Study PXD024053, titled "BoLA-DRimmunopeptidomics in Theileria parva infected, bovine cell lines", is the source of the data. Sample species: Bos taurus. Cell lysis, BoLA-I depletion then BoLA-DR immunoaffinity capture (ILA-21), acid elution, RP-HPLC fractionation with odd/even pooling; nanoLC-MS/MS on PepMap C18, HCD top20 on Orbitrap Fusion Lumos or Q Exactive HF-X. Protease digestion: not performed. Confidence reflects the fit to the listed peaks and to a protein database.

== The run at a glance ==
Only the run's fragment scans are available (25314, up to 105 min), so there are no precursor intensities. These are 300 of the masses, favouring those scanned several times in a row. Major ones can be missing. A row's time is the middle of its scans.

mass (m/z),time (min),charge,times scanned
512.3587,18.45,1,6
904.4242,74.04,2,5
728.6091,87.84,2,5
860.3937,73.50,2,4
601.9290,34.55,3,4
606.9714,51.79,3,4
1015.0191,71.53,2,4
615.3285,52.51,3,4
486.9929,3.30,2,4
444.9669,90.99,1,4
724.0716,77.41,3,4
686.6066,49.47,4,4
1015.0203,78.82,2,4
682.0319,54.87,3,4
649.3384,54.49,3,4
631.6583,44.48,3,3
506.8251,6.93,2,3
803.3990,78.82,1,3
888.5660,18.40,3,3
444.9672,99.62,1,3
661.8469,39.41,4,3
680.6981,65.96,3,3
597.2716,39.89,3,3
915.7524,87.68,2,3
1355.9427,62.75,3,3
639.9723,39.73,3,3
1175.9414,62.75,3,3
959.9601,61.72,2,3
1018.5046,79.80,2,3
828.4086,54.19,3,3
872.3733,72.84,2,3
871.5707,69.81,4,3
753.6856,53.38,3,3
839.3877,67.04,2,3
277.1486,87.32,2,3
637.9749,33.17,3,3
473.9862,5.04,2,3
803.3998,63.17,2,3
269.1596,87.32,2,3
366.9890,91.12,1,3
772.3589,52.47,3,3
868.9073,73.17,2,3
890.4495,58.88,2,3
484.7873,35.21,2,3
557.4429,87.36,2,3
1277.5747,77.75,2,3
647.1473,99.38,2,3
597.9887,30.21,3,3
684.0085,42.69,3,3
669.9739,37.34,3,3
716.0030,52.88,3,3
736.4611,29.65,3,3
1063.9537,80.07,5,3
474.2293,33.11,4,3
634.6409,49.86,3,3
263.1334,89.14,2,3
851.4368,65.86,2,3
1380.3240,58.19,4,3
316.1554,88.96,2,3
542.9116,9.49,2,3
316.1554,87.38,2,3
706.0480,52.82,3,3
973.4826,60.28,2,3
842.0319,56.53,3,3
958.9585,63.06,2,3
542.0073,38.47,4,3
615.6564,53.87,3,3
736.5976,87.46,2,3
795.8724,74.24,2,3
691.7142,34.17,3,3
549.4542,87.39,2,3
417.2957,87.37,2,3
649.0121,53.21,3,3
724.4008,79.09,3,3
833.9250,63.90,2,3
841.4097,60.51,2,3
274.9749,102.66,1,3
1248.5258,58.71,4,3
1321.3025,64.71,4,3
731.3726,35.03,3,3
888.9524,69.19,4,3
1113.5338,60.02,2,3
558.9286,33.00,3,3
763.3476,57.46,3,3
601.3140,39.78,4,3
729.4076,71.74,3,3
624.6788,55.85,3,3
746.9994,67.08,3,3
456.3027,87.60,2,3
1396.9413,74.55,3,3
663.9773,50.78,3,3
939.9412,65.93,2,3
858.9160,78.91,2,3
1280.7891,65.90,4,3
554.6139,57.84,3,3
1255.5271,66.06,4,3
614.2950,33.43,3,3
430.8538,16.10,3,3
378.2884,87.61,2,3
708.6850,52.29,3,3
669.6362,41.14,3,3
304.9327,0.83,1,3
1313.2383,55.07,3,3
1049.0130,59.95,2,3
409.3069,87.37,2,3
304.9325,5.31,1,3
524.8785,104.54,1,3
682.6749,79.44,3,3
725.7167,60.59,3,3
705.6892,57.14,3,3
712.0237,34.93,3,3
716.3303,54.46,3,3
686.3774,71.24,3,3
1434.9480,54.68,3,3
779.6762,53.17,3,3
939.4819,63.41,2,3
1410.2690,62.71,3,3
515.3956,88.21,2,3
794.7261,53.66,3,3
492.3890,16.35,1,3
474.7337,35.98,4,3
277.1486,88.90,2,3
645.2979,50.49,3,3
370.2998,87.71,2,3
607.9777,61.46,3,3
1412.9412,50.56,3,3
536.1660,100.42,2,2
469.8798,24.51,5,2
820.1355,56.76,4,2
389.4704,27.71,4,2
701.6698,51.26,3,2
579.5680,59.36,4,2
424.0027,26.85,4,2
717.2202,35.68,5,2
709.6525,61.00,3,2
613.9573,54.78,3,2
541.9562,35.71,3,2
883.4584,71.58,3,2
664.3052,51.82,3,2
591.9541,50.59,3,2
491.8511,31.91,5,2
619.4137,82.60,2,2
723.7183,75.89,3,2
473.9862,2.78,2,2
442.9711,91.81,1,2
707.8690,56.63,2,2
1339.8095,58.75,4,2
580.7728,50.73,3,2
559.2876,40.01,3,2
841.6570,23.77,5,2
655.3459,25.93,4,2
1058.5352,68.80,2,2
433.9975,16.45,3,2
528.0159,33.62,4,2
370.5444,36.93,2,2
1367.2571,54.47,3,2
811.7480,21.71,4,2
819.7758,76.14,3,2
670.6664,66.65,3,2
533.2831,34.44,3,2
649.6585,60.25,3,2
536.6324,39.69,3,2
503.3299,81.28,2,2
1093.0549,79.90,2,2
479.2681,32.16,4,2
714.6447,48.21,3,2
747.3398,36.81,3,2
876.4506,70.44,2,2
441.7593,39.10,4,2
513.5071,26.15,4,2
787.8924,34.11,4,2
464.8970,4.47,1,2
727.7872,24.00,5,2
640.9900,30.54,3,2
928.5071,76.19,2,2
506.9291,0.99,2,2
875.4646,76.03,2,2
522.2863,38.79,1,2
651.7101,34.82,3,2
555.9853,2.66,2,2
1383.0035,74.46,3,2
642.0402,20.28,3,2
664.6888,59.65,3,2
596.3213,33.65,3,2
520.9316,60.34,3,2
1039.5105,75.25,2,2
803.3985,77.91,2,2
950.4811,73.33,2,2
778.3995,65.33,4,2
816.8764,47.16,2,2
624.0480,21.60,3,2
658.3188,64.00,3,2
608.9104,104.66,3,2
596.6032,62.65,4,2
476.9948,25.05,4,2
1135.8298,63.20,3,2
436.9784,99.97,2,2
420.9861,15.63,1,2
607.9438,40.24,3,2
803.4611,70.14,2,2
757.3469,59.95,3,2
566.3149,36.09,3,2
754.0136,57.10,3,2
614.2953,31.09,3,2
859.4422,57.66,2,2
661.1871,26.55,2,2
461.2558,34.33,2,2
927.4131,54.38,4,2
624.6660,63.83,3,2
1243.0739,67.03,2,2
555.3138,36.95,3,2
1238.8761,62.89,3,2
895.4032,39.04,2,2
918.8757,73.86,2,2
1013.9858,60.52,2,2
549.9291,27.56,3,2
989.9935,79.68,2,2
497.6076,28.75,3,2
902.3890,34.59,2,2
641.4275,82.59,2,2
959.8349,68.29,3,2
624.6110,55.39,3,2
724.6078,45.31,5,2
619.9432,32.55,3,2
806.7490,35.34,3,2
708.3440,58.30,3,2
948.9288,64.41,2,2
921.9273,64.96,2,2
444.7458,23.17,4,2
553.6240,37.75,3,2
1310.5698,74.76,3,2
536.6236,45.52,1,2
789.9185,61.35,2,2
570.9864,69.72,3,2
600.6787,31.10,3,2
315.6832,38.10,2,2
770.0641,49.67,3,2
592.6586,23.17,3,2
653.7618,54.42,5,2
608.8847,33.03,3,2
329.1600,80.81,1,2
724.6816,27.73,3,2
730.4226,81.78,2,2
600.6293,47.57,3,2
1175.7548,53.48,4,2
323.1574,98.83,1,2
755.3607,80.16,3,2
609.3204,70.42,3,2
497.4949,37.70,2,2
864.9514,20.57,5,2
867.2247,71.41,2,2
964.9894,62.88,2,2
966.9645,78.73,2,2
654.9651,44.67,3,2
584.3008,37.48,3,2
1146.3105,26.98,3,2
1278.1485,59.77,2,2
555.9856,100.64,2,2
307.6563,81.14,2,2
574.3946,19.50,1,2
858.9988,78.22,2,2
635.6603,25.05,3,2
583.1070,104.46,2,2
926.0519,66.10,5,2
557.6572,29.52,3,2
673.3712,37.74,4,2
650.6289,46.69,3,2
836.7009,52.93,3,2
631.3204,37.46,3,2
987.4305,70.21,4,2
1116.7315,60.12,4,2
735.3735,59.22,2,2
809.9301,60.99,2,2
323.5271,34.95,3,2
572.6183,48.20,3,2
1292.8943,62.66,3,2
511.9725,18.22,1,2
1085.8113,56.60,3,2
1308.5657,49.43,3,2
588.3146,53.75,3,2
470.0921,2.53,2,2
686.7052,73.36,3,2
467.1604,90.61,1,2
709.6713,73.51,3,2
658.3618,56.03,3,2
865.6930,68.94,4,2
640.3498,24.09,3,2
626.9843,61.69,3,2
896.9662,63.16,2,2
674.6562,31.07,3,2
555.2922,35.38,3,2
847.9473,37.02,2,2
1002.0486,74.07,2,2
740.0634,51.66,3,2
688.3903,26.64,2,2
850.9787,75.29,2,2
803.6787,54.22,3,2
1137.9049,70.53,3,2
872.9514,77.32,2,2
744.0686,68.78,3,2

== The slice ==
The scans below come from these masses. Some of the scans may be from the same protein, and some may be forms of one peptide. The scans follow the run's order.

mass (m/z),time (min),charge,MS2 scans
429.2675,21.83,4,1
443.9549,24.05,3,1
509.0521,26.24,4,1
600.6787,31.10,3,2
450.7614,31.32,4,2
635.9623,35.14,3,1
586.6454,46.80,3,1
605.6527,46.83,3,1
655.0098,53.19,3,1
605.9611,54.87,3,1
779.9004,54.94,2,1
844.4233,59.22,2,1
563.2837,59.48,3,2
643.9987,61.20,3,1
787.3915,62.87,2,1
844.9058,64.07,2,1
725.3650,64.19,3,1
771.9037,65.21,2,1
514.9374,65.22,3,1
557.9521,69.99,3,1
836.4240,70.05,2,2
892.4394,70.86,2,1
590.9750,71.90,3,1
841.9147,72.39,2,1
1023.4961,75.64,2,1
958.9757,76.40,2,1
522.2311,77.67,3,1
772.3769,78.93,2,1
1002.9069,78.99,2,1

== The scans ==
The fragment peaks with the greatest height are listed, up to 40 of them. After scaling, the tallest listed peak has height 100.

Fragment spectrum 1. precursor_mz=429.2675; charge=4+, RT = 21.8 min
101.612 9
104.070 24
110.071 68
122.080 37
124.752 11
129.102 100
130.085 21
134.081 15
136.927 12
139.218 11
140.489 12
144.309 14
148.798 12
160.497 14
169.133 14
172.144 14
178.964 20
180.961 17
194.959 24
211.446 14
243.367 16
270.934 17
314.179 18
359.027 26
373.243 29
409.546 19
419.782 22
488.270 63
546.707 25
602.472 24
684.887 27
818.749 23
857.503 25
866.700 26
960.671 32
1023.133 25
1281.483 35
Putative peptide: unknown

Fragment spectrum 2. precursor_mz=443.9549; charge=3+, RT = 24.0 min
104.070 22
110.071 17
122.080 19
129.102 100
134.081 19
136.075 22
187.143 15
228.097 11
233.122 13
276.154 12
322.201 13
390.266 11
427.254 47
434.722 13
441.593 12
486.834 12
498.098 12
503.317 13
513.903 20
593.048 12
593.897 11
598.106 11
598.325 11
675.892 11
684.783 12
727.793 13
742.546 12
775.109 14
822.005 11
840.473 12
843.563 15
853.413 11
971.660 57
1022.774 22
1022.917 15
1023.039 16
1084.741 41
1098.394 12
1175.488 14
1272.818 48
Putative peptide: GSTIKIVKVKKE 95%
Marked peaks:
104.070 22 ?
110.071 17 ?
122.080 19 ?
129.102 100 ?
134.081 19 ?
136.075 22 ?
187.143 15 ?
228.097 11 b3-18
233.122 13 ?
276.154 12 y2
322.201 13 ?
390.266 11 ?
427.254 47 ?
434.722 13 ?
441.593 12 ?
486.834 12 ?
498.098 12 ?
503.317 13 y4
513.903 20 ?
593.048 12 ?
593.897 11 ?
598.106 11 ?
598.325 11 ?
675.892 11 ?
684.783 12 ?
727.793 13 ?
742.546 12 ?
775.109 14 ?
822.005 11 ?
840.473 12 ?
843.563 15 y7
853.413 11 ?
971.660 57 y8
1022.774 22 ?
1022.917 15 ?
1023.039 16 ?
1084.741 41 y9
1098.394 12 ?
1175.488 14 ?
1272.818 48 y11

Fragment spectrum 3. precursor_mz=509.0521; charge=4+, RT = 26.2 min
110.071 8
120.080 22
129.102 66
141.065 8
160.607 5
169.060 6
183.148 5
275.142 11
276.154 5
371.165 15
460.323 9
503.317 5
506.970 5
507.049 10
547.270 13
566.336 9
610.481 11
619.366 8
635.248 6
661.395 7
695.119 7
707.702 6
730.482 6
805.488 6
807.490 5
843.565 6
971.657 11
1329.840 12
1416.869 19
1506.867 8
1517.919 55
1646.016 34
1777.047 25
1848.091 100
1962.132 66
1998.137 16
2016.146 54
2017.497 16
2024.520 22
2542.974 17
Against scan 2, the neutral mass is about 703.34 Da heavier. Shared peaks include that scan's y2, y4, y7 and y8.
Putative peptide: ANAMKTSGSTIKIVKVKKE 99%
Marked peaks:
110.071 8 ?
120.080 22 ?
129.102 66 ?
141.065 8 ?
160.607 5 ?
169.060 6 b2-17
183.148 5 ?
275.142 11 ?
276.154 5 y2
371.165 15 ?
460.323 9 ?
503.317 5 y4
506.970 5 ?
507.049 10 ?
547.270 13 ?
566.336 9 ?
610.481 11 ?
619.366 8 ?
635.248 6 ?
661.395 7 ?
695.119 7 ?
707.702 6 ?
730.482 6 y6
805.488 6 ?
807.490 5 ?
843.565 6 y7
971.657 11 y8
1329.840 12 y12
1416.869 19 y13
1506.867 8 ?
1517.919 55 y14
1646.016 34 y15
1777.047 25 y16
1848.091 100 y17
1962.132 66 y18
1998.137 16 ?
2016.146 54 ?
2017.497 16 ?
2024.520 22 ?
2542.974 17 ?

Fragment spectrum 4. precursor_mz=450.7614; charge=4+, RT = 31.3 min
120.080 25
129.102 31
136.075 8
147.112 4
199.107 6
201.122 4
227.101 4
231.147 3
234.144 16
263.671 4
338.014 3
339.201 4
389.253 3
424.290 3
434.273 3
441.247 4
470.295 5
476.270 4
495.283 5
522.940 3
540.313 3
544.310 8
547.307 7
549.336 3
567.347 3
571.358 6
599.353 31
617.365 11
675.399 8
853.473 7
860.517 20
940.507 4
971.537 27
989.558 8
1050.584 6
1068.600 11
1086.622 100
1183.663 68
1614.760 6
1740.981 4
Putative peptide: EVKIFPPEGKKAIESK 99%
Marked peaks:
120.080 25 immonium F
129.102 31 y1-18
136.075 8 ?
147.112 4 y1
199.107 6 internal PE-28
201.122 4 a2
227.101 4 internal PE
231.147 3 ?
234.144 16 y2
263.671 4 ?
338.014 3 ?
339.201 4 b3-18
389.253 3 internal KIF
424.290 3 ?
434.273 3 ?
441.247 4 ?
470.295 5 b4
476.270 4 y4
495.283 5 y9^2+
522.940 3 ?
540.313 3 internal PEGKK
544.310 8 ?
547.307 7 y5
549.336 3 ?
567.347 3 ?
571.358 6 ?
599.353 31 b5-18
617.365 11 b5
675.399 8 y6
853.473 7 ?
860.517 20 y8
940.507 4 b8
971.537 27 ?
989.558 8 y9
1050.584 6 ?
1068.600 11 y10-18
1086.622 100 ?
1183.663 68 y11
1614.760 6 ?
1740.981 4 ?

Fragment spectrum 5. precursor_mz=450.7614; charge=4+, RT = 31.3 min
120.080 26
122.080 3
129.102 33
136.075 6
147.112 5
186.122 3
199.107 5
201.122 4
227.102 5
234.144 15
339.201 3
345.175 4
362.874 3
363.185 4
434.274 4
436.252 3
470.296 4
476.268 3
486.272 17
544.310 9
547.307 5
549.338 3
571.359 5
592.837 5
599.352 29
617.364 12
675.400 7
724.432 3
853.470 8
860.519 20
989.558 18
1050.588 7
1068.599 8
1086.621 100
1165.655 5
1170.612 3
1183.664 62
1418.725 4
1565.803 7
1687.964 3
Same precursor as scan 4 and at about the same time. The peaks in common include that scan's y1, y2, y4, y5, y6, y8, y9 and y11.
Putative peptide: EVKIFPPEGKKAIESK 99%
Marked peaks:
120.080 26 immonium F
122.080 3 ?
129.102 33 y1-18
136.075 6 ?
147.112 5 y1
186.122 3 internal GK
199.107 5 internal PE-28
201.122 4 a2
227.102 5 internal PE
234.144 15 y2
339.201 3 b3-18
345.175 4 y3-18
362.874 3 y10^3+
363.185 4 y3
434.274 4 ?
436.252 3 ?
470.296 4 b4
476.268 3 y4
486.272 17 y9-18^2+
544.310 9 ?
547.307 5 y5
549.338 3 ?
571.359 5 ?
592.837 5 ?
599.352 29 b5-18
617.364 12 b5
675.400 7 y6
724.432 3 ?
853.470 8 ?
860.519 20 y8
989.558 18 y9
1050.588 7 ?
1068.599 8 y10-18
1086.621 100 y10
1165.655 5 y11-18
1170.612 3 ?
1183.664 62 y11
1418.725 4 ?
1565.803 7 ?
1687.964 3 ?

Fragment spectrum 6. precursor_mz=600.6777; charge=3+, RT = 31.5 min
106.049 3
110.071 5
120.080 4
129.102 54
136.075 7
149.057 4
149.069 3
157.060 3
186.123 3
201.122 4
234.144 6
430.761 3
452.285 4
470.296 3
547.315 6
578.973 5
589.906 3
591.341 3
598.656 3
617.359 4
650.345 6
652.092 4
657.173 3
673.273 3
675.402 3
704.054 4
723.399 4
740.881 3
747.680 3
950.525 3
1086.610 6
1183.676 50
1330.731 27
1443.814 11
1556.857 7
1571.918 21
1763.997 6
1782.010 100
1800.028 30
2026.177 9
Same neutral mass as scan 4, in a different charge state and at about the same time. The peaks in common include scan 4's b4, b5, y2 and y6.
Putative peptide: EVKIFPPEGKKAIESK 99%
Marked peaks:
106.049 3 ?
110.071 5 ?
120.080 4 immonium F
129.102 54 y1-18
136.075 7 ?
149.057 4 ?
149.069 3 ?
157.060 3 ?
186.123 3 ?
201.122 4 a2
234.144 6 y2
430.761 3 y8^2+
452.285 4 b4-18
470.296 3 b4
547.315 6 ?
578.973 5 ?
589.906 3 ?
591.341 3 ?
598.656 3 ?
617.359 4 b5
650.345 6 ?
652.092 4 ?
657.173 3 ?
673.273 3 ?
675.402 3 y6
704.054 4 ?
723.399 4 ?
740.881 3 ?
747.680 3 ?
950.525 3 ?
1086.610 6 y10
1183.676 50 ?
1330.731 27 y12
1443.814 11 y13
1556.857 7 ?
1571.918 21 y14
1763.997 6 ?
1782.010 100 ?
1800.028 30 precursor
2026.177 9 ?

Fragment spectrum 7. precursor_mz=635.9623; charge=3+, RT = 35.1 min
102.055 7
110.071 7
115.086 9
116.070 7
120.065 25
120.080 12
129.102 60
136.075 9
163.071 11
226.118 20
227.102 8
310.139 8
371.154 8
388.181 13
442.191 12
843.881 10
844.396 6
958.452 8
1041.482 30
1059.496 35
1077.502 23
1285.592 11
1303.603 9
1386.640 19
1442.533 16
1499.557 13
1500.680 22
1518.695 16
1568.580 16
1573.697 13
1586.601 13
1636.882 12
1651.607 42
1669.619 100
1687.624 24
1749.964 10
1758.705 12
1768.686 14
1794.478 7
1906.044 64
Putative peptide: EPHQHSIFTPETNPQSG 90%
Marked peaks:
102.055 7 a1
110.071 7 immonium H
115.086 9 ?
116.070 7 ?
120.065 25 ?
120.080 12 immonium F
129.102 60 ?
136.075 9 ?
163.071 11 y2
226.118 20 ?
227.102 8 b2
310.139 8 ?
371.154 8 y4-17
388.181 13 y4
442.191 12 internal PETN
843.881 10 ?
844.396 6 ?
958.452 8 b8-18
1041.482 30 ?
1059.496 35 b9-18
1077.502 23 b9
1285.592 11 b11-18
1303.603 9 b11
1386.640 19 b12-18
1442.533 16 ?
1499.557 13 ?
1500.680 22 b13-18
1518.695 16 b13
1568.580 16 ?
1573.697 13 ?
1586.601 13 ?
1636.882 12 ?
1651.607 42 ?
1669.619 100 ?
1687.624 24 ?
1749.964 10 ?
1758.705 12 ?
1768.686 14 ?
1794.478 7 ?
1906.044 64 ?

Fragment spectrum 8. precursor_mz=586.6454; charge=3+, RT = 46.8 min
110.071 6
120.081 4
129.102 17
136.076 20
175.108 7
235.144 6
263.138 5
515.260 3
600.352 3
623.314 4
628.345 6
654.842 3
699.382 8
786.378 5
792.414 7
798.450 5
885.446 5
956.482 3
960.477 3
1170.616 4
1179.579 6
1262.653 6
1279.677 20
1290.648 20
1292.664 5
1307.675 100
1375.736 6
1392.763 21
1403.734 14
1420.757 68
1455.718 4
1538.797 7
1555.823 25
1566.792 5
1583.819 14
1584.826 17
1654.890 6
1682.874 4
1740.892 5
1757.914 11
Putative peptide: KAEWLAVKDEHLYVG 99%
Marked peaks:
110.071 6 immonium H
120.081 4 ?
129.102 17 ?
136.076 20 immonium Y
175.108 7 y2
235.144 6 internal YV-28
263.138 5 internal YV
515.260 3 b4
600.352 3 a5
623.314 4 ?
628.345 6 b5
654.842 3 ?
699.382 8 b6
786.378 5 ?
792.414 7 b13^2+
798.450 5 b7
885.446 5 ?
956.482 3 ?
960.477 3 y8
1170.616 4 b10
1179.579 6 ?
1262.653 6 ?
1279.677 20 a11
1290.648 20 b11-17
1292.664 5 ?
1307.675 100 b11
1375.736 6 ?
1392.763 21 a12
1403.734 14 b12-17
1420.757 68 b12
1455.718 4 ?
1538.797 7 ?
1555.823 25 a13
1566.792 5 b13-17
1583.819 14 b13
1584.826 17 b13 M+1
1654.890 6 a14
1682.874 4 b14
1740.892 5 ?
1757.914 11 precursor

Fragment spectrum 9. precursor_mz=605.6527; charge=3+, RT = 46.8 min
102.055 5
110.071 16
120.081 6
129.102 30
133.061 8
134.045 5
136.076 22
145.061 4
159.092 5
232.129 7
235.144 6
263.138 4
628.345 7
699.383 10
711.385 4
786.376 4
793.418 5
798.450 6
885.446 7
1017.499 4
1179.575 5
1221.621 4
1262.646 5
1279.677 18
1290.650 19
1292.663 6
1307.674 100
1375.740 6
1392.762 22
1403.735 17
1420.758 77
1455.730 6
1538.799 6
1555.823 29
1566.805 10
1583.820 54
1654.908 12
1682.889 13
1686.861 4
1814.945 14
Compared with scan 8, the neutral mass is about 57.02 Da heavier. Shared peaks include that scan's b5, b6, b7, b11, b12, b13 and b14. Shifted by that mass: scan 8's y2 to 232.129 (y3 here), y8 to 1017.499 (y9 here).
Putative peptide: KAEWLAVKDEHLYVGG 99%
Marked peaks:
102.055 5 immonium E
110.071 16 immonium H
120.081 6 ?
129.102 30 ?
133.061 8 y2
134.045 5 ?
136.076 22 immonium Y
145.061 4 ?
159.092 5 immonium W
232.129 7 y3
235.144 6 internal YV-28
263.138 4 internal YV
628.345 7 b5
699.383 10 b6
711.385 4 ?
786.376 4 ?
793.418 5 ?
798.450 6 b7
885.446 7 ?
1017.499 4 y9
1179.575 5 ?
1221.621 4 ?
1262.646 5 ?
1279.677 18 a11
1290.650 19 b11-17
1292.663 6 ?
1307.674 100 b11
1375.740 6 ?
1392.762 22 a12
1403.735 17 b12-17
1420.758 77 b12
1455.730 6 ?
1538.799 6 ?
1555.823 29 a13
1566.805 10 b13-17
1583.820 54 b13
1654.908 12 ?
1682.889 13 b14
1686.861 4 y15
1814.945 14 precursor

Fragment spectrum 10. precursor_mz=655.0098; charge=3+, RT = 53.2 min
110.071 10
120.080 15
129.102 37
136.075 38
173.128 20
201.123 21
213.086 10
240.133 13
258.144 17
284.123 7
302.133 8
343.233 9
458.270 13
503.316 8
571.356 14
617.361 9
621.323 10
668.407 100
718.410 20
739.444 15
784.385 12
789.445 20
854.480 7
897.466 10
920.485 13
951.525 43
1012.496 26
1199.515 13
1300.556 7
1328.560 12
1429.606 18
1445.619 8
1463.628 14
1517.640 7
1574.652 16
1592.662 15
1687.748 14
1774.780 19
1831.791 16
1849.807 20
Putative peptide: TKEVYYLDPDAPLSRPV 98%
Marked peaks:
110.071 10 ?
120.080 15 ?
129.102 37 ?
136.075 38 immonium Y
173.128 20 internal LS-28
201.123 21 internal LS
213.086 10 internal DP
240.133 13 internal KE-18
258.144 17 internal KE
284.123 7 internal PDA
302.133 8 ?
343.233 9 ?
458.270 13 ?
503.316 8 ?
571.356 14 y5
617.361 9 ?
621.323 10 b5
668.407 100 y6
718.410 20 ?
739.444 15 y7
784.385 12 b6
789.445 20 ?
854.480 7 ?
897.466 10 b7
920.485 13 ?
951.525 43 y9
1012.496 26 b8
1199.515 13 ?
1300.556 7 ?
1328.560 12 ?
1429.606 18 ?
1445.619 8 ?
1463.628 14 ?
1517.640 7 ?
1574.652 16 ?
1592.662 15 ?
1687.748 14 ?
1774.780 19 ?
1831.791 16 ?
1849.807 20 ?

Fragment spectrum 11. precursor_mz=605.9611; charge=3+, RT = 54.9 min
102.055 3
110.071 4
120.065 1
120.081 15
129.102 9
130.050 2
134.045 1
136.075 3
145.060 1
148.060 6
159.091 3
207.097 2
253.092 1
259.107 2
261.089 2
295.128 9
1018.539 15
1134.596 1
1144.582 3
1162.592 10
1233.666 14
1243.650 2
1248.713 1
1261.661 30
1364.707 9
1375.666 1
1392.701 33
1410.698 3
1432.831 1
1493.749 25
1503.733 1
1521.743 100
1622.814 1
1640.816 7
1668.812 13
Putative peptide: RGRYLSIGDGSVMEFE 90%
Marked peaks:
102.055 3 immonium E
110.071 4 ?
120.065 1 ?
120.081 15 immonium F
129.102 9 ?
130.050 2 y1-18
134.045 1 ?
136.075 3 immonium Y
145.060 1 internal GS
148.060 6 y1
159.091 3 ?
207.097 2 ?
253.092 1 ?
259.107 2 ?
261.089 2 internal ME
295.128 9 y2
1018.539 15 b9
1134.596 1 a11
1144.582 3 b11-18
1162.592 10 b11
1233.666 14 a12
1243.650 2 b12-18
1248.713 1 ?
1261.661 30 b12
1364.707 9 a13
1375.666 1 b13-17
1392.701 33 b13
1410.698 3 ?
1432.831 1 ?
1493.749 25 a14
1503.733 1 b14-18
1521.743 100 b14
1622.814 1 ?
1640.816 7 a15
1668.812 13 b15

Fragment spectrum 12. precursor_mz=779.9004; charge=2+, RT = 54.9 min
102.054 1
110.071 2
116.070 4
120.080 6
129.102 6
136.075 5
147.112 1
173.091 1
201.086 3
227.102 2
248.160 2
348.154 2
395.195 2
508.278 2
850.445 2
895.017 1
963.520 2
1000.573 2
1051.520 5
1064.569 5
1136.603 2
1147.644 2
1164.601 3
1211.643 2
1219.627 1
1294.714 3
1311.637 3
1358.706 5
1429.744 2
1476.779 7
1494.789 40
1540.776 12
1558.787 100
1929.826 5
Putative peptide: EAFFTLARDIM(ox)TK 99%
Marked peaks:
102.054 1 a1
110.071 2 ?
116.070 4 ?
120.080 6 immonium F
129.102 6 y1-18
136.075 5 ?
147.112 1 y1
173.091 1 a2
201.086 3 b2
227.102 2 ?
248.160 2 y2
348.154 2 b3
395.195 2 y3
508.278 2 y4
850.445 2 y7
895.017 1 ?
963.520 2 y8
1000.573 2 y9-64
1051.520 5 b9
1064.569 5 y9
1136.603 2 a10
1147.644 2 y10-64
1164.601 3 b10
1211.643 2 y10
1219.627 1 ?
1294.714 3 y11-64
1311.637 3 b11
1358.706 5 y11
1429.744 2 y12
1476.779 7 ?
1494.789 40 ?
1540.776 12 ?
1558.787 100 precursor
1929.826 5 ?

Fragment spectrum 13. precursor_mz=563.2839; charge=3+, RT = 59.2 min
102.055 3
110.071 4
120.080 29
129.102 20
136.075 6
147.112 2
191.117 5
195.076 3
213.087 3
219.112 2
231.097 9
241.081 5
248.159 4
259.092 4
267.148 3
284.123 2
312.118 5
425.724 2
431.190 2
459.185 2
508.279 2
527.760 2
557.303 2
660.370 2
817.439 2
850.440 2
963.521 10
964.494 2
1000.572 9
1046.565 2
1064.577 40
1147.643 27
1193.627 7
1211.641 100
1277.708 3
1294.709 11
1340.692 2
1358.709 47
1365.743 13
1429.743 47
Compared with scan 12, this peptide measures about 129.04 Da heavier. Recurring here: that scan's y2, y4, y7, y8, y9, y10, y11 and y12.
Putative peptide: EEAFFTLARDIM(ox)TK 99%
Marked peaks:
102.055 3 a1
110.071 4 ?
120.080 29 immonium F
129.102 20 y1-18
136.075 6 ?
147.112 2 y1
191.117 5 internal AF-28
195.076 3 ?
213.087 3 ?
219.112 2 internal AF
231.097 9 a2
241.081 5 b2-18
248.159 4 y2
259.092 4 b2
267.148 3 ?
284.123 2 ?
312.118 5 b3-18
425.724 2 y7^2+
431.190 2 ?
459.185 2 b4-18
508.279 2 y4
527.760 2 ?
557.303 2 ?
660.370 2 ?
817.439 2 ?
850.440 2 y7
963.521 10 y8
964.494 2 ?
1000.572 9 y9-64
1046.565 2 y9-18
1064.577 40 y9
1147.643 27 y10-64
1193.627 7 y10-18
1211.641 100 y10
1277.708 3 ?
1294.709 11 y11-64
1340.692 2 y11-18
1358.709 47 y11
1365.743 13 y12-64
1429.743 47 y12

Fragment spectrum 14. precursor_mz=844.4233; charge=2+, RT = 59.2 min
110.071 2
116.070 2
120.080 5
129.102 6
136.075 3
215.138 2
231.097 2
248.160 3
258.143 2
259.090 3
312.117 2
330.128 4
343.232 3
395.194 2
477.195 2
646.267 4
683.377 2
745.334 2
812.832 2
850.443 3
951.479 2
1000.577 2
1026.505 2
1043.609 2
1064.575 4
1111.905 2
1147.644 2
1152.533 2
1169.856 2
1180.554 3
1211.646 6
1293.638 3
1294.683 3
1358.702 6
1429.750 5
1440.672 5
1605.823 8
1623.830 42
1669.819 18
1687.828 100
Same neutral mass as scan 13, in a different charge state and at about the same time. Recurring here: that scan's b2, y2, y7, y9, y10, y11 and y12.
Putative peptide: EEAFFTLARDIM(ox)TK 99%
Marked peaks:
110.071 2 ?
116.070 2 ?
120.080 5 immonium F
129.102 6 y1-18
136.075 3 ?
215.138 2 ?
231.097 2 a2
248.160 3 y2
258.143 2 ?
259.090 3 b2
312.117 2 b3-18
330.128 4 b3
343.232 3 ?
395.194 2 y3
477.195 2 b4
646.267 4 ?
683.377 2 ?
745.334 2 ?
812.832 2 ?
850.443 3 y7
951.479 2 ?
1000.577 2 y9-64
1026.505 2 ?
1043.609 2 ?
1064.575 4 y9
1111.905 2 ?
1147.644 2 y10-64
1152.533 2 ?
1169.856 2 ?
1180.554 3 b10
1211.646 6 y10
1293.638 3 b11
1294.683 3 ?
1358.702 6 y11
1429.750 5 y12
1440.672 5 b12
1605.823 8 ?
1623.830 42 ?
1669.819 18 ?
1687.828 100 precursor

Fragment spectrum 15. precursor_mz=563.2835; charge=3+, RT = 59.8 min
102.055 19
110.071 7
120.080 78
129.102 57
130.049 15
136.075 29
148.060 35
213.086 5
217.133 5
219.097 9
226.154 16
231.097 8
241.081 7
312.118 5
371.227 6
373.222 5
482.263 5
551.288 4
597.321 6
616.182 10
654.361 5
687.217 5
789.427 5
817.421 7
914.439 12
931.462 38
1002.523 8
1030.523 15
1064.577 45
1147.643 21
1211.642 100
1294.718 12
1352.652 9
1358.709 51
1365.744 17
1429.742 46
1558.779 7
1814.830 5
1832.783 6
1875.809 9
The same precursor as scan 13. Recurring here: scan 13's y9, y10, y11 and y12.
Putative peptide: EEAFFTLARDIM(ox)TK 90%
Marked peaks:
102.055 19 a1
110.071 7 ?
120.080 78 immonium F
129.102 57 y1-18
130.049 15 ?
136.075 29 ?
148.060 35 ?
213.086 5 ?
217.133 5 ?
219.097 9 ?
226.154 16 ?
231.097 8 a2
241.081 7 b2-18
312.118 5 b3-18
371.227 6 ?
373.222 5 ?
482.263 5 y8^2+
551.288 4 ?
597.321 6 y10-18^2+
616.182 10 ?
654.361 5 ?
687.217 5 ?
789.427 5 ?
817.421 7 ?
914.439 12 ?
931.462 38 ?
1002.523 8 ?
1030.523 15 ?
1064.577 45 y9
1147.643 21 y10-64
1211.642 100 y10
1294.718 12 y11-64
1352.652 9 ?
1358.709 51 y11
1365.744 17 y12-64
1429.742 46 y12
1558.779 7 y13
1814.830 5 ?
1832.783 6 ?
1875.809 9 ?

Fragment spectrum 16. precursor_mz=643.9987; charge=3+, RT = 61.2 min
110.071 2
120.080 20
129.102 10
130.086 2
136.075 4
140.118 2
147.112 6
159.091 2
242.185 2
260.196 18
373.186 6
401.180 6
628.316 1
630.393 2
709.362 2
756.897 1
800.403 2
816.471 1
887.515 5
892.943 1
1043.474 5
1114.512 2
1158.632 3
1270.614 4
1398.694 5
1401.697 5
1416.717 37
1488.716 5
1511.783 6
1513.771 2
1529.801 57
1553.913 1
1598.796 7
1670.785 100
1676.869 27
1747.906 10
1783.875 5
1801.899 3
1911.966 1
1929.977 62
Putative peptide: (pyro)-QAAFLEERDAWVRDIK 99%
Marked peaks:
110.071 2 ?
120.080 20 immonium F
129.102 10 y1-18
130.086 2 y1-17
136.075 4 ?
140.118 2 ?
147.112 6 y1
159.091 2 immonium W
242.185 2 y2-18
260.196 18 y2
373.186 6 a4
401.180 6 b4
628.316 1 ?
630.393 2 y5
709.362 2 ?
756.897 1 y12-17^2+
800.403 2 ?
816.471 1 y6
887.515 5 ?
892.943 1 ?
1043.474 5 b9
1114.512 2 b10
1158.632 3 y9
1270.614 4 ?
1398.694 5 y11-18
1401.697 5 ?
1416.717 37 y11
1488.716 5 ?
1511.783 6 y12-18
1513.771 2 ?
1529.801 57 y12
1553.913 1 ?
1598.796 7 ?
1670.785 100 b14
1676.869 27 y13
1747.906 10 y14
1783.875 5 b15
1801.899 3 ?
1911.966 1 ?
1929.977 62 precursor

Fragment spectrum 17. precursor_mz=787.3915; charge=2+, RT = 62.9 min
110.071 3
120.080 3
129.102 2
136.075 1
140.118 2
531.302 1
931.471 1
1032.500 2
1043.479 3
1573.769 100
Putative peptide: (pyro)-QAAFLEERDAWVR 60% / other 40%
Marked peaks:
110.071 3 ?
120.080 3 immonium F
129.102 2 ?
136.075 1 ?
140.118 2 ?
531.302 1 y4
931.471 1 y7
1032.500 2 ?
1043.479 3 b9
1573.769 100 precursor

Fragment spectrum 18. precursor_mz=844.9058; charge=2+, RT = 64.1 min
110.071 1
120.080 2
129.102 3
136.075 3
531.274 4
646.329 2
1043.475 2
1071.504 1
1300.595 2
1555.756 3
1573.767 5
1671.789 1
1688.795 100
Putative peptide: (pyro)-QAAFLEERDAWVRD 60% / other 40%
Marked peaks:
110.071 1 ?
120.080 2 immonium F
129.102 3 ?
136.075 3 ?
531.274 4 ?
646.329 2 y5
1043.475 2 b9
1071.504 1 ?
1300.595 2 b11
1555.756 3 b13
1573.767 5 ?
1671.789 1 ?
1688.795 100 precursor

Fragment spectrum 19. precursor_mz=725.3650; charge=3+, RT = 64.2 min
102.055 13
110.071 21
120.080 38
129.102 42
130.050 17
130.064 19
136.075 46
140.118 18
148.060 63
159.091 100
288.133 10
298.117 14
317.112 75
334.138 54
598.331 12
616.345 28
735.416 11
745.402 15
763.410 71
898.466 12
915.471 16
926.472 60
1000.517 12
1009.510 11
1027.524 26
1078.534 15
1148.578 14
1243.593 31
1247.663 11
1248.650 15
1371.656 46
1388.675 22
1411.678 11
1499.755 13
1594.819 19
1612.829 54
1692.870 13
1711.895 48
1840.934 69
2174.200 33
Putative peptide: KSLTWFYTTDQKIVEWE 99%
Marked peaks:
102.055 13 immonium E
110.071 21 ?
120.080 38 immonium F
129.102 42 ?
130.050 17 y1-18
130.064 19 ?
136.075 46 immonium Y
140.118 18 ?
148.060 63 y1
159.091 100 immonium W
288.133 10 internal TW
298.117 14 ?
317.112 75 ?
334.138 54 y2
598.331 12 b5-18
616.345 28 b5
735.416 11 a6
745.402 15 b6-18
763.410 71 b6
898.466 12 ?
915.471 16 ?
926.472 60 b7
1000.517 12 ?
1009.510 11 b8-18
1027.524 26 b8
1078.534 15 ?
1148.578 14 ?
1243.593 31 b10
1247.663 11 ?
1248.650 15 ?
1371.656 46 b11
1388.675 22 ?
1411.678 11 y11
1499.755 13 b12
1594.819 19 b13-18
1612.829 54 b13
1692.870 13 ?
1711.895 48 b14
1840.934 69 b15
2174.200 33 ?

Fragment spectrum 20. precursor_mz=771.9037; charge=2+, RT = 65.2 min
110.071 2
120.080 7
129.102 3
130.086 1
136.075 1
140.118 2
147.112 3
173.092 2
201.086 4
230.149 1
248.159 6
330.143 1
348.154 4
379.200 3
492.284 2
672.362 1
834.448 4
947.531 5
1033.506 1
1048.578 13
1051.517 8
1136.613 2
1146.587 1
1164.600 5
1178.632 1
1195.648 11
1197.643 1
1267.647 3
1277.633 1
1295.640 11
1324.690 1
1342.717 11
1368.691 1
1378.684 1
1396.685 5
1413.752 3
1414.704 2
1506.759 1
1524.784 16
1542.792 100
Compared with scan 12, the neutral mass is about 15.99 Da lighter. Shared peaks include that scan's b2, b3, b9, b10, y1 and y2. Shifted by that mass: that scan's b11 to 1295.640, y3 to 379.200, y4 to 492.284, y7 to 834.448, y8 to 947.531.
Putative peptide: EAFFTLARDIMTK 99%
Marked peaks:
110.071 2 ?
120.080 7 immonium F
129.102 3 y1-18
130.086 1 y1-17
136.075 1 ?
140.118 2 ?
147.112 3 y1
173.092 2 a2
201.086 4 b2
230.149 1 y2-18
248.159 6 y2
330.143 1 b3-18
348.154 4 b3
379.200 3 y3
492.284 2 y4
672.362 1 ?
834.448 4 y7
947.531 5 y8
1033.506 1 b9-18
1048.578 13 y9
1051.517 8 b9
1136.613 2 a10
1146.587 1 b10-18
1164.600 5 b10
1178.632 1 ?
1195.648 11 y10
1197.643 1 ?
1267.647 3 a11
1277.633 1 b11-18
1295.640 11 b11
1324.690 1 ?
1342.717 11 y11
1368.691 1 a12
1378.684 1 b12-18
1396.685 5 b12
1413.752 3 y12
1414.704 2 ?
1506.759 1 ?
1524.784 16 ?
1542.792 100 precursor

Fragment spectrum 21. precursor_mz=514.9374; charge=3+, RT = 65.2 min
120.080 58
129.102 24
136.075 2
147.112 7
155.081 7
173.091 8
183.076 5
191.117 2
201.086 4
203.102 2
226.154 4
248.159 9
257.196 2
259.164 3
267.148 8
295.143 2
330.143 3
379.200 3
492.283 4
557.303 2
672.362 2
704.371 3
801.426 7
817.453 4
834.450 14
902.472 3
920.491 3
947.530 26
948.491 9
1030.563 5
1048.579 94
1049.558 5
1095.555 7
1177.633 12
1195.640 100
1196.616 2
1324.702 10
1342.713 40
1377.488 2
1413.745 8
The same neutral mass as scan 20, at another charge and at about the same time. Recurring here: that scan's y3, y4, y7, y8, y9, y10, y11 and y12.
Putative peptide: EAFFTLARDIMTK 99%
Marked peaks:
120.080 58 immonium F
129.102 24 y1-18
136.075 2 ?
147.112 7 y1
155.081 7 ?
173.091 8 a2
183.076 5 b2-18
191.117 2 ?
201.086 4 b2
203.102 2 ?
226.154 4 ?
248.159 9 y2
257.196 2 ?
259.164 3 ?
267.148 8 internal FF-28
295.143 2 internal FF
330.143 3 b3-18
379.200 3 y3
492.283 4 y4
557.303 2 ?
672.362 2 ?
704.371 3 ?
801.426 7 ?
817.453 4 ?
834.450 14 y7
902.472 3 ?
920.491 3 ?
947.530 26 y8
948.491 9 ?
1030.563 5 y9-18
1048.579 94 y9
1049.558 5 ?
1095.555 7 ?
1177.633 12 y10-18
1195.640 100 y10
1196.616 2 ?
1324.702 10 y11-18
1342.713 40 y11
1377.488 2 ?
1413.745 8 y12

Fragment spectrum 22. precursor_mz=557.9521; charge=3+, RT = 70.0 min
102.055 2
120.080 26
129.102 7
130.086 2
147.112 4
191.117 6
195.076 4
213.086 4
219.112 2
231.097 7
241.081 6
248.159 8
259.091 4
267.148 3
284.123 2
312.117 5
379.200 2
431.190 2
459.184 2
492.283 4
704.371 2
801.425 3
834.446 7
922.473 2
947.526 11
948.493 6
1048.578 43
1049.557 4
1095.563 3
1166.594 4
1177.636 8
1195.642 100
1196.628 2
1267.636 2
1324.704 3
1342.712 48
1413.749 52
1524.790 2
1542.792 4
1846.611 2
Compared with scan 15, this peptide measures about 15.99 Da lighter. Shifted by that mass: scan 15's y9 to 1048.578, y10 to 1195.642, y11 to 1342.712, y12 to 1413.749, y13 to 1542.792.
Putative peptide: EEAFFTLARDIMTK 99%
Marked peaks:
102.055 2 a1
120.080 26 immonium F
129.102 7 y1-18
130.086 2 y1-17
147.112 4 y1
191.117 6 internal AF-28
195.076 4 ?
213.086 4 ?
219.112 2 internal AF
231.097 7 a2
241.081 6 b2-18
248.159 8 y2
259.091 4 b2
267.148 3 ?
284.123 2 ?
312.117 5 b3-18
379.200 2 y3
431.190 2 ?
459.184 2 b4-18
492.283 4 y4
704.371 2 ?
801.425 3 ?
834.446 7 y7
922.473 2 ?
947.526 11 y8
948.493 6 ?
1048.578 43 y9
1049.557 4 ?
1095.563 3 ?
1166.594 4 ?
1177.636 8 y10-18
1195.642 100 y10
1196.628 2 ?
1267.636 2 ?
1324.704 3 y11-18
1342.712 48 y11
1413.749 52 y12
1524.790 2 y13-18
1542.792 4 y13
1846.611 2 ?

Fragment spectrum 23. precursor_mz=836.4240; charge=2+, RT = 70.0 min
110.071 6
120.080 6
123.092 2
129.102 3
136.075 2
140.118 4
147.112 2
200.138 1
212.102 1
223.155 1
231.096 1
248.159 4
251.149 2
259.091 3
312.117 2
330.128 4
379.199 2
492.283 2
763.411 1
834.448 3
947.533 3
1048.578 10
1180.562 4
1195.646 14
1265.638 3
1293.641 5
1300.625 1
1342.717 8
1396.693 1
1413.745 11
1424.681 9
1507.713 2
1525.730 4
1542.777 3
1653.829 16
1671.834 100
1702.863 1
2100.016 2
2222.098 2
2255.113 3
Same neutral mass as scan 22, in a different charge state and at about the same time. Shared peaks include that scan's y3, y4, y7, y8, y9, y10, y11 and y12.
Putative peptide: EEAFFTLARDIMTK 99%
Marked peaks:
110.071 6 ?
120.080 6 immonium F
123.092 2 ?
129.102 3 y1-18
136.075 2 ?
140.118 4 ?
147.112 2 y1
200.138 1 ?
212.102 1 ?
223.155 1 ?
231.096 1 a2
248.159 4 y2
251.149 2 ?
259.091 3 b2
312.117 2 b3-18
330.128 4 b3
379.199 2 y3
492.283 2 y4
763.411 1 y6
834.448 3 y7
947.533 3 y8
1048.578 10 y9
1180.562 4 b10
1195.646 14 y10
1265.638 3 ?
1293.641 5 b11
1300.625 1 ?
1342.717 8 y11
1396.693 1 a12
1413.745 11 y12
1424.681 9 b12
1507.713 2 b13-18
1525.730 4 b13
1542.777 3 ?
1653.829 16 ?
1671.834 100 precursor
1702.863 1 ?
2100.016 2 ?
2222.098 2 ?
2255.113 3 ?

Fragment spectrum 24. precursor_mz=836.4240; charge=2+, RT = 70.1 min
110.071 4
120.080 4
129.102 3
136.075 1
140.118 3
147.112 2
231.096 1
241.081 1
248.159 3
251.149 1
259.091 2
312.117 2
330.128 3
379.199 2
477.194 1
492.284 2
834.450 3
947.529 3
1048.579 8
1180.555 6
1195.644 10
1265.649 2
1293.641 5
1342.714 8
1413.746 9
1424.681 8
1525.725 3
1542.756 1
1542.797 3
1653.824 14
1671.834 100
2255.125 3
Same precursor as scan 23 and at about the same time. Shared peaks include scan 23's y3, y4, y7, y8, y9, y10, y11 and y12.
Putative peptide: EEAFFTLARDIMTK 99%
Marked peaks:
110.071 4 ?
120.080 4 immonium F
129.102 3 y1-18
136.075 1 ?
140.118 3 ?
147.112 2 y1
231.096 1 a2
241.081 1 b2-18
248.159 3 y2
251.149 1 ?
259.091 2 b2
312.117 2 b3-18
330.128 3 b3
379.199 2 y3
477.194 1 b4
492.284 2 y4
834.450 3 y7
947.529 3 y8
1048.579 8 y9
1180.555 6 b10
1195.644 10 y10
1265.649 2 a11
1293.641 5 b11
1342.714 8 y11
1413.746 9 y12
1424.681 8 b12
1525.725 3 b13
1542.756 1 ?
1542.797 3 y13
1653.824 14 ?
1671.834 100 precursor
2255.125 3 ?

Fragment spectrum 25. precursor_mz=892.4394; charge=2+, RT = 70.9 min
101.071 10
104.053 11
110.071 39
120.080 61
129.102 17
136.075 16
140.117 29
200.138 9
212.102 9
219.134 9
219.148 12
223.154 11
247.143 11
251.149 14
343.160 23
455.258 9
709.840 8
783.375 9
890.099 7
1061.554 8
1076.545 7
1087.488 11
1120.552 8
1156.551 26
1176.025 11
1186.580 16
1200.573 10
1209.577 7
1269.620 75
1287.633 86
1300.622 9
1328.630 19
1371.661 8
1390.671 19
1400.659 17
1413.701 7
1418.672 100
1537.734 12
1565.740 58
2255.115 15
Putative peptide: INDIQLSRDMTMFVT 99%
Marked peaks:
101.071 10 immonium Q
104.053 11 immonium M
110.071 39 ?
120.080 61 immonium F
129.102 17 ?
136.075 16 ?
140.117 29 ?
200.138 9 a2
212.102 9 ?
219.134 9 y2
219.148 12 internal FV-28
223.154 11 ?
247.143 11 internal FV
251.149 14 ?
343.160 23 b3
455.258 9 ?
709.840 8 b12^2+
783.375 9 b13^2+
890.099 7 ?
1061.554 8 ?
1076.545 7 ?
1087.488 11 y9
1120.552 8 ?
1156.551 26 ?
1176.025 11 ?
1186.580 16 b10
1200.573 10 y10
1209.577 7 ?
1269.620 75 b11-18
1287.633 86 b11
1300.622 9 ?
1328.630 19 y11
1371.661 8 ?
1390.671 19 a12
1400.659 17 b12-18
1413.701 7 ?
1418.672 100 b12
1537.734 12 ?
1565.740 58 b13
2255.115 15 ?

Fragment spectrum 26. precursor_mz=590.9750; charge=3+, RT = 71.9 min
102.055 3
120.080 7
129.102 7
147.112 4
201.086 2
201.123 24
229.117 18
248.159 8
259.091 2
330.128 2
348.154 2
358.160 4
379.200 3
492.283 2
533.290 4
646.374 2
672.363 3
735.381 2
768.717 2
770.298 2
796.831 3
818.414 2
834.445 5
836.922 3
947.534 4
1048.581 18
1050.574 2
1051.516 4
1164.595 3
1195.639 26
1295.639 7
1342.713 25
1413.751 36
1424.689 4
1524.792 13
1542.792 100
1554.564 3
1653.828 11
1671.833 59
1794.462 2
Relative to scan 22, the neutral mass is about 99.07 Da heavier. Recurring here: that scan's y4, y7, y8, y9, y10, y11, y12 and y13. Moved by the same mass: scan 22's b2 to 358.160 (b3 here).
Putative peptide: VEEAFFTLARDIMTK 99%
Marked peaks:
102.055 3 immonium E
120.080 7 immonium F
129.102 7 y1-18
147.112 4 y1
201.086 2 internal EA
201.123 24 a2
229.117 18 b2
248.159 8 y2
259.091 2 internal EE
330.128 2 internal EEA
348.154 2 internal EAF
358.160 4 b3
379.200 3 y3
492.283 2 y4
533.290 4 ?
646.374 2 ?
672.363 3 ?
735.381 2 ?
768.717 2 ?
770.298 2 ?
796.831 3 ?
818.414 2 ?
834.445 5 y7
836.922 3 ?
947.534 4 y8
1048.581 18 y9
1050.574 2 ?
1051.516 4 ?
1164.595 3 b10
1195.639 26 y10
1295.639 7 ?
1342.713 25 y11
1413.751 36 y12
1424.689 4 ?
1524.792 13 y13-18
1542.792 100 y13
1554.564 3 ?
1653.828 11 y14-18
1671.833 59 y14
1794.462 2 ?

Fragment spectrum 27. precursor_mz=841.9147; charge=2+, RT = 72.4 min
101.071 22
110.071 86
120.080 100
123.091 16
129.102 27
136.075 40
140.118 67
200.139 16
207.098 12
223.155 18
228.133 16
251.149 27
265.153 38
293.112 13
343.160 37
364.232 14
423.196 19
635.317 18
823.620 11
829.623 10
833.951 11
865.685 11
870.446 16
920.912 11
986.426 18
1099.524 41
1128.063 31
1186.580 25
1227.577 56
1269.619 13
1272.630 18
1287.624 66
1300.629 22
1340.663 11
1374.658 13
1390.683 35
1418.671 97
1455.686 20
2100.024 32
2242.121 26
Relative to scan 25, the neutral mass is about 101.05 Da lighter. The peaks in common include that scan's b3, b10, b11 and b12. Shifted by that mass: that scan's y9 to 986.426 (y8 here), y10 to 1099.524 (y9 here), y11 to 1227.577 (y10 here).
Putative peptide: INDIQLSRDMTMFV 99%
Marked peaks:
101.071 22 immonium Q
110.071 86 ?
120.080 100 immonium F
123.091 16 ?
129.102 27 ?
136.075 40 ?
140.118 67 ?
200.139 16 a2
207.098 12 ?
223.155 18 ?
228.133 16 b2
251.149 27 ?
265.153 38 y2
293.112 13 ?
343.160 37 b3
364.232 14 ?
423.196 19 ?
635.317 18 b11-18^2+
823.620 11 ?
829.623 10 ?
833.951 11 ?
865.685 11 ?
870.446 16 ?
920.912 11 ?
986.426 18 y8
1099.524 41 y9
1128.063 31 ?
1186.580 25 b10
1227.577 56 y10
1269.619 13 b11-18
1272.630 18 ?
1287.624 66 b11
1300.629 22 ?
1340.663 11 y11
1374.658 13 ?
1390.683 35 a12
1418.671 97 b12
1455.686 20 y12
2100.024 32 ?
2242.121 26 ?

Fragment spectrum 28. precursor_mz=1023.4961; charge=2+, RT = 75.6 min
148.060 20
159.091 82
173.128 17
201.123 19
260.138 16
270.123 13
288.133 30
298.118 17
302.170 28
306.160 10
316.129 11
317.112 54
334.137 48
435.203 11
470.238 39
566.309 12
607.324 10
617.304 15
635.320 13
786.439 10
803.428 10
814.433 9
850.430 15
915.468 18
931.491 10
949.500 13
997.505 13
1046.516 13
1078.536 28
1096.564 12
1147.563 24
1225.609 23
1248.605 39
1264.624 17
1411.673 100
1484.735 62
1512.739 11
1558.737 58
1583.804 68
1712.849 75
Relative to scan 19, this peptide measures about 128.10 Da lighter. Recurring here: that scan's y1, y2 and y11. Shifted by that mass: scan 19's b6 to 635.320 (b5 here), b13 to 1484.735 (b12 here), b14 to 1583.804 (b13 here), b15 to 1712.849 (b14 here).
Putative peptide: SLTWFYTTDQKIVEWE 99%
Marked peaks:
148.060 20 y1
159.091 82 immonium W
173.128 17 a2
201.123 19 b2
260.138 16 internal TW-28
270.123 13 internal TW-18
288.133 30 internal TW
298.118 17 ?
302.170 28 b3
306.160 10 ?
316.129 11 y2-18
317.112 54 ?
334.137 48 y2
435.203 11 internal TWF
470.238 39 b4-18
566.309 12 ?
607.324 10 a5
617.304 15 b5-18
635.320 13 b5
786.439 10 ?
803.428 10 y6
814.433 9 ?
850.430 15 ?
915.468 18 ?
931.491 10 y7
949.500 13 ?
997.505 13 ?
1046.516 13 y8
1078.536 28 ?
1096.564 12 ?
1147.563 24 y9
1225.609 23 ?
1248.605 39 y10
1264.624 17 ?
1411.673 100 y11
1484.735 62 b12
1512.739 11 ?
1558.737 58 y12
1583.804 68 b13
1712.849 75 b14

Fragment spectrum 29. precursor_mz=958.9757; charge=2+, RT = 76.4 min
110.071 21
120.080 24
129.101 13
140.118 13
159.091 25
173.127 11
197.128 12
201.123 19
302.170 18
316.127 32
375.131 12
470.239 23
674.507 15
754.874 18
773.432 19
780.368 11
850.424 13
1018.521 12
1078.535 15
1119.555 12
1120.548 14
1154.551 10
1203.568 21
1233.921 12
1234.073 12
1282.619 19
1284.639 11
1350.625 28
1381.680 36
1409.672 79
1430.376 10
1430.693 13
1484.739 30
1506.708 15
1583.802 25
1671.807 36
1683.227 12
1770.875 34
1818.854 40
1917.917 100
Relative to scan 28, the neutral mass is about 129.04 Da lighter. The peaks in common include that scan's b2, b3, b12 and b13. Shifted by that mass: that scan's y9 to 1018.521 (y8 here), y10 to 1119.555 (y9 here), y11 to 1282.619 (y10 here).
Putative peptide: SLTWFYTTDQKIVEW 99%
Marked peaks:
110.071 21 ?
120.080 24 immonium F
129.101 13 ?
140.118 13 ?
159.091 25 immonium W
173.127 11 a2
197.128 12 ?
201.123 19 b2
302.170 18 b3
316.127 32 y2-18
375.131 12 ?
470.239 23 b4-18
674.507 15 ?
754.874 18 ?
773.432 19 ?
780.368 11 b6-18
850.424 13 ?
1018.521 12 y8
1078.535 15 ?
1119.555 12 y9
1120.548 14 ?
1154.551 10 ?
1203.568 21 ?
1233.921 12 ?
1234.073 12 ?
1282.619 19 y10
1284.639 11 ?
1350.625 28 ?
1381.680 36 ?
1409.672 79 ?
1430.376 10 ?
1430.693 13 ?
1484.739 30 b12
1506.708 15 ?
1583.802 25 b13
1671.807 36 ?
1683.227 12 ?
1770.875 34 ?
1818.854 40 ?
1917.917 100 ?
Probably co-isolated: VPSQGVFSVAENGHVYVE (2+), giving b2 197.128, y12 1350.625, b14 1409.672, y14 1506.708, b16 1671.807, b17 1770.875, y17 1818.854

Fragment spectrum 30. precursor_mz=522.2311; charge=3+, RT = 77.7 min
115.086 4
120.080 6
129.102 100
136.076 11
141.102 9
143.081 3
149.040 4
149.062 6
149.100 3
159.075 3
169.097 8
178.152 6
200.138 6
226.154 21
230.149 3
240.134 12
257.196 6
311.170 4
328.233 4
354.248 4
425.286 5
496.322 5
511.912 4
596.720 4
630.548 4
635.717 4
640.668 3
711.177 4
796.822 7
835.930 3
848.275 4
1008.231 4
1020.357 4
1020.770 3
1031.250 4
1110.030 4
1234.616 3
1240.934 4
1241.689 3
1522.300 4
Putative peptide: not identified

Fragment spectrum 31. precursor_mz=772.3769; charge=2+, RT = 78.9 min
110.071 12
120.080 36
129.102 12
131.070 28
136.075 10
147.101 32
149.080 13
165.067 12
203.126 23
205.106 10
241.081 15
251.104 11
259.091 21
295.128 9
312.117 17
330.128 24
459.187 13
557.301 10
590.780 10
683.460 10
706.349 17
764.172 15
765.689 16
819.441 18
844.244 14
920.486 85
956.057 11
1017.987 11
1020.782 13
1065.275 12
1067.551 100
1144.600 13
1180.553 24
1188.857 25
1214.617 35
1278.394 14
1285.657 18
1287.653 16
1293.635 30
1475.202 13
Compared with scan 23, the neutral mass is about 128.09 Da lighter. The peaks in common include scan 23's b2, b3, b10 and b11. Moved by the same mass: scan 23's y3 to 251.104 (y2 here), y7 to 706.349 (y6 here), y8 to 819.441 (y7 here), y9 to 920.486 (y8 here), y10 to 1067.551 (y9 here).
Putative peptide: EEAFFTLARDIMT 99%
Marked peaks:
110.071 12 ?
120.080 36 immonium F
129.102 12 ?
131.070 28 ?
136.075 10 ?
147.101 32 ?
149.080 13 ?
165.067 12 ?
203.126 23 ?
205.106 10 ?
241.081 15 b2-18
251.104 11 y2
259.091 21 b2
295.128 9 ?
312.117 17 b3-18
330.128 24 b3
459.187 13 b4-18
557.301 10 ?
590.780 10 b10^2+
683.460 10 ?
706.349 17 y6
764.172 15 ?
765.689 16 ?
819.441 18 y7
844.244 14 ?
920.486 85 y8
956.057 11 ?
1017.987 11 ?
1020.782 13 ?
1065.275 12 ?
1067.551 100 y9
1144.600 13 ?
1180.553 24 b10
1188.857 25 ?
1214.617 35 y10
1278.394 14 ?
1285.657 18 y11
1287.653 16 ?
1293.635 30 b11
1475.202 13 ?

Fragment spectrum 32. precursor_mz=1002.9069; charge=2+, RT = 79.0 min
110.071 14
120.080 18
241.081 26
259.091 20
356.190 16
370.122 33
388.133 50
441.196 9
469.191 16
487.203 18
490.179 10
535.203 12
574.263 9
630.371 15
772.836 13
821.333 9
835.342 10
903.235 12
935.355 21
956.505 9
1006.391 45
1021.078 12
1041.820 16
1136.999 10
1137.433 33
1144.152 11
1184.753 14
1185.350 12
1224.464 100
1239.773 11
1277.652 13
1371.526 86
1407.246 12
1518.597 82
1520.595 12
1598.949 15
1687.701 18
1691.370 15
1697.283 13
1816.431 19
Putative peptide: EEEVFFSMADMDMSHSL 99%
Marked peaks:
110.071 14 immonium H
120.080 18 immonium F
241.081 26 b2-18
259.091 20 b2
356.190 16 y3
370.122 33 b3-18
388.133 50 b3
441.196 9 ?
469.191 16 b4-18
487.203 18 b4
490.179 10 ?
535.203 12 ?
574.263 9 y5
630.371 15 ?
772.836 13 ?
821.333 9 ?
835.342 10 ?
903.235 12 ?
935.355 21 y8
956.505 9 ?
1006.391 45 y9
1021.078 12 ?
1041.820 16 ?
1136.999 10 ?
1137.433 33 y10
1144.152 11 ?
1184.753 14 ?
1185.350 12 ?
1224.464 100 y11
1239.773 11 ?
1277.652 13 ?
1371.526 86 y12
1407.246 12 ?
1518.597 82 y13
1520.595 12 ?
1598.949 15 ?
1687.701 18 ?
1691.370 15 ?
1697.283 13 ?
1816.431 19 ?

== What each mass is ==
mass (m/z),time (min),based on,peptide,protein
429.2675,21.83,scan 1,no label,-
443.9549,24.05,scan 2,GSTIKIVKVKKE,ATP5F1E
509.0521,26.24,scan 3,ANAMKTSGSTIKIVKVKKE,ATP5F1E
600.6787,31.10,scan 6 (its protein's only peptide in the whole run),EVKIFPPEGKKAIESK,NDUFAF4 (rests on one peptide)
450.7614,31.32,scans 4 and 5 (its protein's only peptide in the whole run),EVKIFPPEGKKAIESK,NDUFAF4 (rests on one peptide)
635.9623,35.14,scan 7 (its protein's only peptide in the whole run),EPHQHSIFTPETNPQSG,PLG (rests on one peptide)
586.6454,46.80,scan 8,KAEWLAVKDEHLYVG,CANT1
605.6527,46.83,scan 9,KAEWLAVKDEHLYVGG,CANT1
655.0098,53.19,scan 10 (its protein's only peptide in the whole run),TKEVYYLDPDAPLSRPV,CCDC66 (rests on one peptide)
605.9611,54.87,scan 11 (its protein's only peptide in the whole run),RGRYLSIGDGSVMEFE,SLC10A3 (rests on one peptide)
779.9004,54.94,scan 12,EAFFTLARDIM(ox)TK,RAB8B
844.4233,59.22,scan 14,EEAFFTLARDIM(ox)TK,RAB8B
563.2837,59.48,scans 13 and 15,EEAFFTLARDIM(ox)TK,RAB8B
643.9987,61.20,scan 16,(pyro)-QAAFLEERDAWVRDIK,PLEK
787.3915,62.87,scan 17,(pyro)-QAAFLEERDAWVR (uncertain),"PLEK, if the peptide is right"
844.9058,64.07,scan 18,(pyro)-QAAFLEERDAWVRD (uncertain),"PLEK, if the peptide is right"
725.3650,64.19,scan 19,KSLTWFYTTDQKIVEWE,CD48
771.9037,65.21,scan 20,EAFFTLARDIMTK,RAB8B
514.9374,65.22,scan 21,EAFFTLARDIMTK,RAB8B
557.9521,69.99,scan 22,EEAFFTLARDIMTK,RAB8B
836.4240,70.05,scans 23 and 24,EEAFFTLARDIMTK,RAB8B
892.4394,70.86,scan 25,INDIQLSRDMTMFVT,EIF3I
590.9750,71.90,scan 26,VEEAFFTLARDIMTK,RAB8B
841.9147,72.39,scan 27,INDIQLSRDMTMFV,EIF3I
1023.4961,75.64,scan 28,SLTWFYTTDQKIVEWE,CD48
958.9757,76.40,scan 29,SLTWFYTTDQKIVEW,CD48
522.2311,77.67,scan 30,no label,-
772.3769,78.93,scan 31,EEAFFTLARDIMT,RAB8B
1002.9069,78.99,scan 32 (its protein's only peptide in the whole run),EEEVFFSMADMDMSHSL,ATG2B (rests on one peptide)

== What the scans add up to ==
- Scans 2 and 3: 2 peptides of ATP synthase F(1) complex subunit epsilon, mitochondrial (ATP5F1E, P05632). These scans cover residues 33-51 of its 51 residues.
- Scans 8 and 9: 2 peptides of Soluble calcium-activated nucleotidase 1 (CANT1, A0A3Q1M2J3). These scans cover residues 269-284 of its 457 residues.
- Scans 12, 13, 14, 15, 20, 21, 22, 23, 24, 26 and 31: 4 peptides of Ras-related protein Rab-8B (RAB8B, Q2HJI8). These scans cover residues 158-172 of its 207 residues.
- Scans 19, 28 and 29: 3 peptides of CD48 molecule (CD48, Q2KHZ6). These scans cover residues 51-67 of its 239 residues.
- Scans 25 and 27: 2 peptides of Eukaryotic translation initiation factor 3 subunit I (EIF3I, Q5E966). These scans cover residues 191-205 of its 325 residues.